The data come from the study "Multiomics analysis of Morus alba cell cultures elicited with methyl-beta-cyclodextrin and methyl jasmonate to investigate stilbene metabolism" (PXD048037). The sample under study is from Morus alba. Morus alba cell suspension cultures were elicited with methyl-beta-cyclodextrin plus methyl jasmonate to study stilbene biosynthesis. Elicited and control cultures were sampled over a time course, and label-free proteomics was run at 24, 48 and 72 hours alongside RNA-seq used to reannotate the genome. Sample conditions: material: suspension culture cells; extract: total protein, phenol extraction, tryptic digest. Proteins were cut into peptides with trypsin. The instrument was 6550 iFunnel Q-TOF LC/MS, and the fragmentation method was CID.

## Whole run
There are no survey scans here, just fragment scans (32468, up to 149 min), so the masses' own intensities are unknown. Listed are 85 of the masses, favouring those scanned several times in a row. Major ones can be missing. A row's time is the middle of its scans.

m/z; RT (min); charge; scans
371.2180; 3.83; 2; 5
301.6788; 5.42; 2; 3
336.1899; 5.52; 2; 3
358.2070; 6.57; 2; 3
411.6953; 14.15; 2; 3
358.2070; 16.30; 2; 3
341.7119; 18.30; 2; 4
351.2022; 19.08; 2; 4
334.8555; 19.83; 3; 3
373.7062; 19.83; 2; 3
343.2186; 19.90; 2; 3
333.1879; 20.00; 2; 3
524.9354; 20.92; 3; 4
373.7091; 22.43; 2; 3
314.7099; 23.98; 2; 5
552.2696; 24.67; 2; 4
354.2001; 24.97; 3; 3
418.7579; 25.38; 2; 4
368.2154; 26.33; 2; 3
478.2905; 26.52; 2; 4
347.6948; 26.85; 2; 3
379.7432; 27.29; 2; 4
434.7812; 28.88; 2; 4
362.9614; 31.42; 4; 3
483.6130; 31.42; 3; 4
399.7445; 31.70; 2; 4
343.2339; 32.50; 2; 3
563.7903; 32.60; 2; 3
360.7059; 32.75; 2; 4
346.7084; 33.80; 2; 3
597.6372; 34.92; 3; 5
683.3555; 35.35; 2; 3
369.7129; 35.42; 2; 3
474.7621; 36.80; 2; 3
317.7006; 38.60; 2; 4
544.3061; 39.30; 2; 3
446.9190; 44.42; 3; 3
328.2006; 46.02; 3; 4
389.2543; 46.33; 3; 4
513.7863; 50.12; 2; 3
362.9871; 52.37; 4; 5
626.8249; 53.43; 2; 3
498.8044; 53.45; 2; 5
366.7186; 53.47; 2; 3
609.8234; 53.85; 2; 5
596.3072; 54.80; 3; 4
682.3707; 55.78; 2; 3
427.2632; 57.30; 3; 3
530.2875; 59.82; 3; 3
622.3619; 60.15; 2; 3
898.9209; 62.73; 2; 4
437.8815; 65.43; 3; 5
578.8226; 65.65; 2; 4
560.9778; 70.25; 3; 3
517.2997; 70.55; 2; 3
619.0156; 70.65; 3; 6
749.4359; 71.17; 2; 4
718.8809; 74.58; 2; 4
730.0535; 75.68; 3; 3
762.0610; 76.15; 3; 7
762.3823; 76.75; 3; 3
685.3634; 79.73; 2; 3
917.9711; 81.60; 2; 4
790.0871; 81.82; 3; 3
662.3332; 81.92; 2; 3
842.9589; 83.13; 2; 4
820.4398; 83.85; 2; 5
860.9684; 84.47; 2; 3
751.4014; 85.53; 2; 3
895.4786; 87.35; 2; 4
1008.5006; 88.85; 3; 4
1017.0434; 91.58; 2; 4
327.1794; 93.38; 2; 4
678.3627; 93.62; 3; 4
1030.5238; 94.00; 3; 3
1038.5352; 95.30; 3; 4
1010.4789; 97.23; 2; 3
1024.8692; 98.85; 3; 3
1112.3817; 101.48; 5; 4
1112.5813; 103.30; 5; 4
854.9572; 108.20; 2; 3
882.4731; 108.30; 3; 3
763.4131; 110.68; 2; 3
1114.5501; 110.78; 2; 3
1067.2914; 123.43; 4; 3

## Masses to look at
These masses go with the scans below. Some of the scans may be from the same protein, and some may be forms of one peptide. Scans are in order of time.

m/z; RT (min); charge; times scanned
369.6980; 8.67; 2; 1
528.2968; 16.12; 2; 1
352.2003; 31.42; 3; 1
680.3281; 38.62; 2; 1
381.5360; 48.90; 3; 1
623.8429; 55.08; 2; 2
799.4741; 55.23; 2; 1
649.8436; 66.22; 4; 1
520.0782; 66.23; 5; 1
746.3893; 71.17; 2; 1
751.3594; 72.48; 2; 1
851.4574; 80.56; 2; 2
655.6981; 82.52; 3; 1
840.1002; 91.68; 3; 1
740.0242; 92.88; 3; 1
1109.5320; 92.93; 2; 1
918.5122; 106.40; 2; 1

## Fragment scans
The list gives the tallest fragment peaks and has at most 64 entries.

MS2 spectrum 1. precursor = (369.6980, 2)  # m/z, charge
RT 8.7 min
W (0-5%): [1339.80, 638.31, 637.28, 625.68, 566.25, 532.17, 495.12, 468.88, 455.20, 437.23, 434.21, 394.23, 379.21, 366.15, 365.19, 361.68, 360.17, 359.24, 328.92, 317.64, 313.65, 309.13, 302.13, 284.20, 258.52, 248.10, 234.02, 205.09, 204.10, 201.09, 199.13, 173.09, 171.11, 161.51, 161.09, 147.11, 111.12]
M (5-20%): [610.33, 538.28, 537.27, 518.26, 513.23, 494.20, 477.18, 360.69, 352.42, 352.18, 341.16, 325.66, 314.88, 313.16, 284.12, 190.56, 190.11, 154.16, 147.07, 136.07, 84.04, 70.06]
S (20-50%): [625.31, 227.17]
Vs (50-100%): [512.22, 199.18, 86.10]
Fragment annotation: 147.07 y1 +Q; 204.10 y2 +G; 341.16 y3 +H; 455.20 y4 +N; 512.22 y5 +G; 625.31 y6 +L; 313.16 y6++; 227.17 b2 +LL; 284.20 b3 +G; 248.10 y5-NH3++; 199.18 a2; 360.69 p-H2O++; 366.15 internal GNHG; 84.04 Q-NH3 immonium; 86.10 L/I immonium
First choice: LLGNHGQ (high)

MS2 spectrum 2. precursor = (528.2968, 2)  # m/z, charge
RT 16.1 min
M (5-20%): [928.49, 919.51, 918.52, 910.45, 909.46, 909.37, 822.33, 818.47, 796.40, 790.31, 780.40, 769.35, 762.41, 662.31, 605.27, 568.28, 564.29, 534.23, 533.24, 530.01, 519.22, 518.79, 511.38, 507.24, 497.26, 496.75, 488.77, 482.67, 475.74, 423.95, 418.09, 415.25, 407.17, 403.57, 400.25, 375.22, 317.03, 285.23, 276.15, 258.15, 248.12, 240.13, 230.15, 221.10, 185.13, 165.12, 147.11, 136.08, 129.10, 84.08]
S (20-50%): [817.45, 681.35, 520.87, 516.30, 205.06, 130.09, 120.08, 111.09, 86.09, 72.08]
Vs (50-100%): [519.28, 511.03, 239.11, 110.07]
Fragment annotation: 147.11 y1 +K; 276.15 y2 +E; 375.22 y3 +V; 817.45 y7; 918.52 y8 +T; 239.11 b2 +HT; 568.28 b5 +TEV; 681.35 b6 +I; 780.40 b7 +V; 909.46 b8 +E; 130.09 y1-NH3; 258.15 y2-H2O; 221.10 b2-H2O; 762.41 b7-H2O; 519.28 p-H2O++; 72.08 V immonium; 84.08 K-NH3 immonium; 86.09 L/I immonium; 110.07 H immonium
First choice: HTTEVIVEK (fairly high)

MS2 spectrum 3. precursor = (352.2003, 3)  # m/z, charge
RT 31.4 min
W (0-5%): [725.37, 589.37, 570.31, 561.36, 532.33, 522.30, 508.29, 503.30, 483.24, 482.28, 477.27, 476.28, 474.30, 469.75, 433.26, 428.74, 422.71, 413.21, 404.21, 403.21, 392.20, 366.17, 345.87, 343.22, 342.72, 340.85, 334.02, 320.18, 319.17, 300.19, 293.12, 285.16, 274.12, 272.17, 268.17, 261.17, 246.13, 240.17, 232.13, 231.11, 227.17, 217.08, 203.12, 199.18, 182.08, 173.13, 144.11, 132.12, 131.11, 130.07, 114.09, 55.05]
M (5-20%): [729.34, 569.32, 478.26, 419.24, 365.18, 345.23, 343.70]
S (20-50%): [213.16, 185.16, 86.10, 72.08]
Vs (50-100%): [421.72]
Fragment annotation: 345.23 y3 +LGR; 482.28 y4 +H; 569.32 y5 +S; 285.16 y5++; 729.34 y6 +C(+57.02); 365.18 y6++; 421.72 y7++ +L; 478.26 y8++ +I; 213.16 b2 +VI; 469.75 y8-NH3++; 185.16 a2; 199.18 internal IL-CO; 227.17 internal IL; 72.08 V immonium; 86.10 L/I immonium
First choice: VILC(+57.02)SHLGR (high)

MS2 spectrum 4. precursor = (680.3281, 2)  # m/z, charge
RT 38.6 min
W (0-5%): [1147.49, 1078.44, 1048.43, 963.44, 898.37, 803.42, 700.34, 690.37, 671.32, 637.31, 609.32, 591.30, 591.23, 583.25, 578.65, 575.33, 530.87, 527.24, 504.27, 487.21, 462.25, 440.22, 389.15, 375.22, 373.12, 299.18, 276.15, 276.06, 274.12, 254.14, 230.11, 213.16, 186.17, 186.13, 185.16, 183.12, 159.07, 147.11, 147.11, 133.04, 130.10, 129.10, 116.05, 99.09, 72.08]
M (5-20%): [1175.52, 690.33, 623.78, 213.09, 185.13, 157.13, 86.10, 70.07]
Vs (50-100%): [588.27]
Fragment annotation: 147.11 y1 +K; 276.15 y2 +E; 375.22 y3 +V; 504.27 y4 +E; 690.33 y6 +GE; 803.42 y7 +I; 963.44 y8 +C(+57.02); 1175.52 y10 +PD; 588.27 y10++; 623.78 y11++ +A; 185.13 b2 +IA; 129.10 y1-H2O; 157.13 a2; 671.32 p-H2O++; 213.09 internal PD; 274.12 internal C(+57.02)I; 373.12 internal PDC(+57.02); 389.15 internal DC(+57.02)I; 70.07 P immonium; 72.08 V immonium; 86.10 L/I immonium; 133.04 C(cam) immonium
First choice: IAPDC(+57.02)IGEEVEK (high)

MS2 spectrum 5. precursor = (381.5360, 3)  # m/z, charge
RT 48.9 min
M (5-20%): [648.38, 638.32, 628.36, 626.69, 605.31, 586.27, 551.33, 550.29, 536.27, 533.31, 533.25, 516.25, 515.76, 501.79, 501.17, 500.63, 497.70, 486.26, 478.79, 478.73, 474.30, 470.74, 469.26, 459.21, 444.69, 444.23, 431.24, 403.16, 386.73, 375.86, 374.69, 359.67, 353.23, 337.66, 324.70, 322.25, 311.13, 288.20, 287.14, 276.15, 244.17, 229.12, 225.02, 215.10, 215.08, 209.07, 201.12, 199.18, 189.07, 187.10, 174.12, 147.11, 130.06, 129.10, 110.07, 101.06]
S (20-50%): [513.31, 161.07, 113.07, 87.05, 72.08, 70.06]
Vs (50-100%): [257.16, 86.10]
Fragment annotation: 288.20 y2 +LR; 513.31 y4 +PQ; 257.16 y4++; 189.07 b2 +GM; 403.16 b4 +VD; 516.25 b5 +L; 469.26 y8-NH3++; 161.07 a2; 375.86 p-NH3+++; 229.12 internal DL; 70.06 P immonium; 72.08 V immonium; 86.10 L/I immonium; 87.05 N immonium
First choice: GMVDLNPQLR (fairly high)

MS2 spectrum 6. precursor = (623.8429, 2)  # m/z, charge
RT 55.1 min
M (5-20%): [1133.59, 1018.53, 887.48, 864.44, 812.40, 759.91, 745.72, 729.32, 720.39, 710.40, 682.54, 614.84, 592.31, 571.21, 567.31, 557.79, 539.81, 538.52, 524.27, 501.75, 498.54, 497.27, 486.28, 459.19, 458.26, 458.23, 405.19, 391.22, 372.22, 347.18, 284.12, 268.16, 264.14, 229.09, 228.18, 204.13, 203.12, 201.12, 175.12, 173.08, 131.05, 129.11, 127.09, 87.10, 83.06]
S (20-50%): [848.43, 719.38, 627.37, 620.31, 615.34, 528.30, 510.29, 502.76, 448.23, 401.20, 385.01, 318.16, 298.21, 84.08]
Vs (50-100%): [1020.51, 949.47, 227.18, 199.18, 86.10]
Fragment annotation: 175.12 y1 +R; 448.23 y3 +SW; 620.31 y5 +TA; 719.38 y6 +V; 848.43 y7 +E; 949.47 y8 +T; 1020.51 y9 +A; 1133.59 y10 +L; 567.31 y10++; 227.18 b2 +IL; 298.21 b3 +A; 528.30 b5 +TE; 627.37 b6 +V; 501.75 y9-H2O++; 510.29 b5-H2O; 710.40 b7-H2O; 199.18 a2; 614.84 p-H2O++; 615.34 p-NH3++; 201.12 internal VT; 401.20 internal ATEV; 86.10 L/I immonium
First choice: ILATEVTASWR (high)

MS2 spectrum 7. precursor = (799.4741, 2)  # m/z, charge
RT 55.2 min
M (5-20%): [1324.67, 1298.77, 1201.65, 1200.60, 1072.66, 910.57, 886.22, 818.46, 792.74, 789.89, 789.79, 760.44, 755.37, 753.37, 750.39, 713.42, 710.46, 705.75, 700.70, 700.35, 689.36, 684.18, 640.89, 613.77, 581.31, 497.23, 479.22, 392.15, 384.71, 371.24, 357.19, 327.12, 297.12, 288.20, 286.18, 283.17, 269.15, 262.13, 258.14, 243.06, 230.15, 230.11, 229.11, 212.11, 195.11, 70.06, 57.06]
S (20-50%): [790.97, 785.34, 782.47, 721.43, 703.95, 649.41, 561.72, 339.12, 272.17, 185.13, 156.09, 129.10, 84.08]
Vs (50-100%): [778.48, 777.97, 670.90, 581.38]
Fragment annotation: 272.17 y2 +PR; 371.24 y3 +V; 581.38 y5 +PL; 1072.66 y9; 649.41 y11++ +PK; 689.36 b6; 640.89 y11-NH3++; 790.97 p-NH3++; 70.06 P immonium
First choice: (+43.01)-GVTPKYSLKPLVPR (very low); else GVTPK(+43.01)YSLKPLVPR (very low)
Positional isomers that this scan does not fully resolve.

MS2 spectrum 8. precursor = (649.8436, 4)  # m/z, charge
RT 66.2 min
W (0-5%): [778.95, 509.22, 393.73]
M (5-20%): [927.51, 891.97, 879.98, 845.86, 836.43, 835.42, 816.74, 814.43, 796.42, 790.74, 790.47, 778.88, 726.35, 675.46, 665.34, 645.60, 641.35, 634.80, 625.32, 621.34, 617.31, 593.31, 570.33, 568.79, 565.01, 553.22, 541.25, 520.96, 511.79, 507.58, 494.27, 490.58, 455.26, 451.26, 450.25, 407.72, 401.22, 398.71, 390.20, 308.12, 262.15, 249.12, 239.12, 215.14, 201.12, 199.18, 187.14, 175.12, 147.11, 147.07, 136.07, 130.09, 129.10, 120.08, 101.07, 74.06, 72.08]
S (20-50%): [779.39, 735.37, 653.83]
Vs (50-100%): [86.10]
Fragment annotation: 175.12 y1 +R; 641.35 y5; 568.79 y10++; 625.32 y11++ +L; 653.83 y12++ +G; 735.37 y13++ +Y; 490.58 y13+++; 778.88 y14++ +S; 835.42 y15++ +L; 891.97 y16++ +L; 790.74 y21+++; 814.43 b7; 407.72 b7++; 927.51 b8 +L; 726.35 y13-H2O++; 796.42 b7-H2O; 398.71 b7-H2O++; 455.26 b8-H2O++; 511.79 b9-H2O++; 665.34 b12-H2O++; 199.18 a2; 645.60 p-NH3++++; 187.14 internal TL-CO; 201.12 internal LS; 215.14 internal TL; 308.12 internal SYG; 72.08 V immonium; 74.06 T immonium; 86.10 L/I immonium; 101.07 Q immonium; 136.07 Y immonium
First choice: ILKDDQTLLSYGLAADHTVHMVR (fairly high)

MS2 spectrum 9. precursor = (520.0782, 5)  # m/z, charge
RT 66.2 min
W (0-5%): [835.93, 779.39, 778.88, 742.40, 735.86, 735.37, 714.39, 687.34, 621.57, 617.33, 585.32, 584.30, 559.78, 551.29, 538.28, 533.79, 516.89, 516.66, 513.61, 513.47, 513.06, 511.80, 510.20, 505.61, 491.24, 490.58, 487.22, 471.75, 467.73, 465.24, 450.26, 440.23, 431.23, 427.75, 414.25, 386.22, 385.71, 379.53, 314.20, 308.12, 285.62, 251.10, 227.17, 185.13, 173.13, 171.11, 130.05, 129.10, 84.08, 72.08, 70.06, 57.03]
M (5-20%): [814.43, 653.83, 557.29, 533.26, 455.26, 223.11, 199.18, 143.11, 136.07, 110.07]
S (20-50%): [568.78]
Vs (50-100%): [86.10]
The same neutral mass as scan 8, in a different charge state and at about the same time. Recurring here: that scan's b7, y10++, y12++, y13++, y13+++ and y14++.
Fragment annotation: 742.40 y6; 440.23 y7++ +H; 533.26 y9++ +AD; 568.78 y10++ +A; 379.53 y10+++; 653.83 y12++ +GL; 735.37 y13++ +Y; 490.58 y13+++; 778.88 y14++ +S; 557.29 y15+++ +L; 227.17 b2 +IL; 585.32 b5 +KDD; 814.43 b7 +QT; 431.23 y7-H2O++; 559.78 y10-H2O++; 455.26 b8-H2O++; 511.80 b9-H2O++; 199.18 a2; 171.11 internal GL; 185.13 internal LA; 308.12 internal SYG; 314.20 internal LLS; 72.08 V immonium; 84.08 K-NH3 immonium; 86.10 L/I immonium; 110.07 H immonium; 136.07 Y immonium; 779.39 y14++ isotope
First choice: ILKDDQTLLSYGLAADHTVHMVR (high)

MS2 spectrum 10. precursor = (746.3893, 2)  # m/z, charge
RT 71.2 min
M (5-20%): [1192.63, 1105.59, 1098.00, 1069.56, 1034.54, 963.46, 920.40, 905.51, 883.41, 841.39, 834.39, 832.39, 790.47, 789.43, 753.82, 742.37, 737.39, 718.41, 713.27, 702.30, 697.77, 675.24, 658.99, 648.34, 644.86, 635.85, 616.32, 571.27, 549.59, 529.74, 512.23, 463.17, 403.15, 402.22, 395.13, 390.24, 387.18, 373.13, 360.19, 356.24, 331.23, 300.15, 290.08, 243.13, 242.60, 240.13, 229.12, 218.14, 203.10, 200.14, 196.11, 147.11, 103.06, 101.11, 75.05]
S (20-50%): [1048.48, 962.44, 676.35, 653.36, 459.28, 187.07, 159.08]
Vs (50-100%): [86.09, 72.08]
Fragment annotation: 147.11 y1 +K; 218.14 y2 +A; 331.23 y3 +L; 459.28 y4 +Q; 790.47 y7 +FAI; 905.51 y8 +D; 1034.54 y9 +E; 1105.59 y10 +A; 1192.63 y11 +S; 653.36 y12++ +L; 187.07 b2 +GQ(+0.98); 300.15 b3 +L; 387.18 b4 +S; 702.30 b7 +AED; 920.40 b9 +FA; 159.08 a2; 737.39 p-H2O++; 403.15 internal SAED; 86.09 L/I immonium
First choice: GQ(+0.98)LSAEDFAIQLAK (high)

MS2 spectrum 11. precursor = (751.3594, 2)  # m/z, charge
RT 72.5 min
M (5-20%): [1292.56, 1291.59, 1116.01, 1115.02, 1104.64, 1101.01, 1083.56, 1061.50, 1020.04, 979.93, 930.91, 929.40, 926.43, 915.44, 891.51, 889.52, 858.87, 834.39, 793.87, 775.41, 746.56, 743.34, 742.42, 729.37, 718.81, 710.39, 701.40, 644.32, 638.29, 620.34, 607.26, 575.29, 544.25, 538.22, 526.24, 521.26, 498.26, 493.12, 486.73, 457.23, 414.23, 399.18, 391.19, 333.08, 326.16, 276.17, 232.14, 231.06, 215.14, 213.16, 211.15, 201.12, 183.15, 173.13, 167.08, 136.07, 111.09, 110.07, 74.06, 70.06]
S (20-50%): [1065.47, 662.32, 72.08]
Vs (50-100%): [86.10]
Fragment annotation: 276.17 y2 +TR; 391.19 y3 +D; 607.26 y5 +TD; 834.39 y7 +NI; 1061.50 y9 +NL; 1291.59 y11 +DD; 211.15 b2 +PL; 538.22 b5-NH3; 183.15 a2; 70.06 P immonium; 74.06 T immonium; 86.10 L/I immonium
First choice: PLDDNLNITDDTR (medium)

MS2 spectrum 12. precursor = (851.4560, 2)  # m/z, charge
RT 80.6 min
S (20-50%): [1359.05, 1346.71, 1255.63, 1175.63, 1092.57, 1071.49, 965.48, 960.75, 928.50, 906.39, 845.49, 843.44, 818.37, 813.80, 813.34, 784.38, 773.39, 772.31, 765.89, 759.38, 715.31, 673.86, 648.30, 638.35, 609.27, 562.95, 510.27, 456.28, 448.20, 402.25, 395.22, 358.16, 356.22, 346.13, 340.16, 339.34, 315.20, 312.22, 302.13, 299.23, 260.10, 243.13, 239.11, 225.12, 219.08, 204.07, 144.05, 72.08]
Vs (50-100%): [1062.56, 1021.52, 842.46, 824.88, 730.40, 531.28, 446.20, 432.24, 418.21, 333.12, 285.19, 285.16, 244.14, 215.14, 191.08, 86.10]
Fragment annotation: 432.24 y4; 1062.56 y9; 1175.63 y10 +I; 1346.71 y12 +GN; 673.86 y12++; 730.40 y13++ +L; 243.13 b2 +EL; 356.22 b3 +L; 395.22 y7-NH3++; 225.12 b2-H2O; 215.14 a2; 842.46 p-H2O++; 285.16 internal LGN; 72.08 V immonium; 86.10 L/I immonium
First choice: ELLGNIQQNLFDVAK (fairly high)

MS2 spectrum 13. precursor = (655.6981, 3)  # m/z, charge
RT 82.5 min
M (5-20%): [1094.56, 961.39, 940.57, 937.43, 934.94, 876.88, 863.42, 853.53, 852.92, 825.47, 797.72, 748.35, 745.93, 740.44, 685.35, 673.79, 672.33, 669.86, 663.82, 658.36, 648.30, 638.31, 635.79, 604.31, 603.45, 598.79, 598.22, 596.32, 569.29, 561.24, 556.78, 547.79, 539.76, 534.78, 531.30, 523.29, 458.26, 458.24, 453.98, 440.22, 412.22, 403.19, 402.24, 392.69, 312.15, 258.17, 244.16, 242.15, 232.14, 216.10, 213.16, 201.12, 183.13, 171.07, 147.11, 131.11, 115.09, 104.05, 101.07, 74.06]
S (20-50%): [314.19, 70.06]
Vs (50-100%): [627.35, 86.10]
Fragment annotation: 402.24 y3 +LNR; 627.35 y5 +PQ; 314.19 y5++; 740.44 y6 +L; 853.53 y7 +L; 940.57 y8 +S; 312.15 b3-NH3; 638.31 b6-H2O; 1094.56 b10-H2O; 201.12 internal SL; 242.15 internal LQ; 70.06 P immonium; 74.06 T immonium; 86.10 L/I immonium; 101.07 Q immonium
First choice: LTNPETLQQSLLPQLNR (fairly high)

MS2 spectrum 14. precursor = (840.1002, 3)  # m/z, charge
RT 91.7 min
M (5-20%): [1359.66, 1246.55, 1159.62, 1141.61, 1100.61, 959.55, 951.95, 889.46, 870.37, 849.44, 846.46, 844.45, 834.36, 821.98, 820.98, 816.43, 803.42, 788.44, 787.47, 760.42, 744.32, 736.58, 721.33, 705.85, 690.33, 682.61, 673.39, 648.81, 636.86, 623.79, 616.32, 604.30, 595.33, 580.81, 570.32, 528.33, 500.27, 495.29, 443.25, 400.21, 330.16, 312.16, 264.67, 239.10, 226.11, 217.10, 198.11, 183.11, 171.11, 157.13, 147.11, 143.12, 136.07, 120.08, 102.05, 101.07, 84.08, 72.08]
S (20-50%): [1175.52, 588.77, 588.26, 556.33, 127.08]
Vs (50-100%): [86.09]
Fragment annotation: none
First choice: no reliable match

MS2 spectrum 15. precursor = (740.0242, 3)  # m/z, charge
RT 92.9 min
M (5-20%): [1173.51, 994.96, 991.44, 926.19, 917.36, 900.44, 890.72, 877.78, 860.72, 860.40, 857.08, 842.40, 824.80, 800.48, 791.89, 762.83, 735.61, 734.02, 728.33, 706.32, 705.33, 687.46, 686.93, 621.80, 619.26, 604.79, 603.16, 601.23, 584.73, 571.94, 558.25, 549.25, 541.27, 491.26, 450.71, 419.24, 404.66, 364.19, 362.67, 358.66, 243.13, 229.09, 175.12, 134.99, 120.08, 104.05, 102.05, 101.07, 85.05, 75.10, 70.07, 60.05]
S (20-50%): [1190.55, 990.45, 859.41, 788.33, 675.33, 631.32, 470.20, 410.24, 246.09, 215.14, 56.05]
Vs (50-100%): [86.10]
Fragment annotation: 175.12 y1 +R; 419.24 y3 +LM; 631.32 y5 +PD; 859.41 y7 +NN; 990.45 y8 +M; 1190.55 y10 +SL; 243.13 b2 +EI; 619.26 b5 +MNM; 900.44 b8 +PAI; 728.33 y6-NH3; 364.19 y6-H2O++; 842.40 y7-NH3; 791.89 y14-NH3++; 470.20 b4-H2O; 102.05 a1; 215.14 a2; 734.02 p-H2O+++; 246.09 internal MN; 410.24 internal PAIQ; 70.07 P immonium; 86.10 L/I immonium; 104.05 M immonium
First choice: EIMNMPAIQSLMNNPDLMR (high)

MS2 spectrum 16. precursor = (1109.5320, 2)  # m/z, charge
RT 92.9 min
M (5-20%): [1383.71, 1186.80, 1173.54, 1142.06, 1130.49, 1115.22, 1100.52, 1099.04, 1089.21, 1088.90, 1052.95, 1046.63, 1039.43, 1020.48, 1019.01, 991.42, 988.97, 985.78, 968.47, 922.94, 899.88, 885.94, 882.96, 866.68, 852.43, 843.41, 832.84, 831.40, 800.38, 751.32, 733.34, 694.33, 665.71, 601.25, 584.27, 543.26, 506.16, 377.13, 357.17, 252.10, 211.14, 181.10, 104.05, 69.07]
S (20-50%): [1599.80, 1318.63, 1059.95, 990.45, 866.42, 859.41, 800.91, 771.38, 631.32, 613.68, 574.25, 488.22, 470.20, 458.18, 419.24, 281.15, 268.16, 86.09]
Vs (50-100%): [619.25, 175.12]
The same neutral mass as scan 15, in a different charge state and at about the same time. Shared peaks include that scan's b5, y1, y3, y5, y7 and y8.
Fragment annotation: 175.12 y1 +R; 419.24 y3 +LM; 631.32 y5 +PD; 859.41 y7 +NN; 990.45 y8 +M; 1318.63 y11 +QSL; 1599.80 y14 +PAI; 922.94 y16++ +NM; 488.22 b4; 619.25 b5 +M; 543.26 y9-H2O++; 1173.54 y10-NH3; 470.20 b4-H2O; 601.25 b5-H2O; 1100.52 p-H2O++; 377.13 internal MNM; 86.09 L/I immonium
First choice: EIMNMPAIQSLMNNPDLMR (high)

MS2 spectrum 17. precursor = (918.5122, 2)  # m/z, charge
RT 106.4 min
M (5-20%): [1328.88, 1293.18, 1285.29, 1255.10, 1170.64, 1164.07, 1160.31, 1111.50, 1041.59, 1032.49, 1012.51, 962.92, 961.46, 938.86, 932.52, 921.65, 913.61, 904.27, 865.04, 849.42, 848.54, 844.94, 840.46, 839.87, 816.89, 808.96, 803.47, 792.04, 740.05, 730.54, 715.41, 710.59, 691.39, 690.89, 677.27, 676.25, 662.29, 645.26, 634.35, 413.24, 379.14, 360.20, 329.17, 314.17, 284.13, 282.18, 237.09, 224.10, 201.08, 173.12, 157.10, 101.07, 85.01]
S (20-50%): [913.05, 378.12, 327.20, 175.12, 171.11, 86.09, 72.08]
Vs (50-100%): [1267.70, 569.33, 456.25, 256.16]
Fragment annotation: 175.12 y1 +R; 360.20 y3 +NA; 715.41 y6 +LLE; 1041.59 y10; 1170.64 y11 +E; 1267.70 y12 +P; 634.35 y12++; 690.89 y13++ +L; 840.46 y16++ +VAE; 157.10 b1 +(+43.01)-L; 256.16 b2 +V; 327.20 b3 +A; 456.25 b4 +E; 569.33 b5 +L; 171.11 internal VA; 314.17 internal AEL; 72.08 V immonium; 86.09 L/I immonium; 691.39 y13++ isotope
First choice: (+43.01)-LVAELPEGGVLLLENAR (fairly high)

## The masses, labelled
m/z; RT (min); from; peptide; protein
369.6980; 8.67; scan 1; LLGNHGQ; Ubiquilin-1 (W9S8S6)
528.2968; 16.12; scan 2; HTTEVIVEK; Uricase (W9QVV0)
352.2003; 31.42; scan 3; VILC(+57.02)SHLGR; Phosphoglycerate kinase (W9QWX1)
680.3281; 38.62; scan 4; IAPDC(+57.02)IGEEVEK; Phosphoglycerate kinase (W9QWX1)
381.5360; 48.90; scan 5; GMVDLNPQLR; Ubiquilin-1 (W9S8S6)
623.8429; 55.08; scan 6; ILATEVTASWR; Uricase (W9QVV0)
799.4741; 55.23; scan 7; (+43.01)-GVTPKYSLKPLVPR (only a guess); Phosphoglycerate kinase (W9QWX1), if the peptide is right
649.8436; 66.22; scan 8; ILKDDQTLLSYGLAADHTVHMVR; Ubiquilin-1 (W9S8S6)
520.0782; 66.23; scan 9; ILKDDQTLLSYGLAADHTVHMVR; Ubiquilin-1 (W9S8S6)
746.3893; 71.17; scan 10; GQ(+0.98)LSAEDFAIQLAK; Uricase (W9QVV0)
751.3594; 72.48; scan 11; PLDDNLNITDDTR (uncertain); Phosphoglycerate kinase (W9QWX1), if the peptide is right
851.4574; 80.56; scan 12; ELLGNIQQNLFDVAK; proline--tRNA ligase (W9T0E9)
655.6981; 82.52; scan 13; LTNPETLQQSLLPQLNR; Ubiquilin-1 (W9S8S6)
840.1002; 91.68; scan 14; unlabelled; -
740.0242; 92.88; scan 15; EIMNMPAIQSLMNNPDLMR; Ubiquilin-1 (W9S8S6)
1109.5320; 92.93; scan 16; EIMNMPAIQSLMNNPDLMR; Ubiquilin-1 (W9S8S6)
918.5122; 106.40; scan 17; (+43.01)-LVAELPEGGVLLLENAR; Phosphoglycerate kinase (W9QWX1)

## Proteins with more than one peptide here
- Scans 1, 5, 8, 9, 13, 15 and 16: 5 peptides of Ubiquilin-1 (L484_006581, W9S8S6, Morus notabilis). These scans cover residues 68-90, 182-200, 423-432, 444-460 and 547-553 of its 553 residues.
- Scans 2, 6 and 10: 3 peptides of Uricase (L484_012597, W9QVV0, Morus notabilis). These scans cover residues 78-91, 133-141 and 182-192 of its 307 residues.
- Scans 3, 4 and 17: 3 peptides of Phosphoglycerate kinase (L484_003013, W9QWX1, Morus notabilis). These scans cover residues 59-67 and 94-122 of its 401 residues. Scans 7 and 11 may belong here too.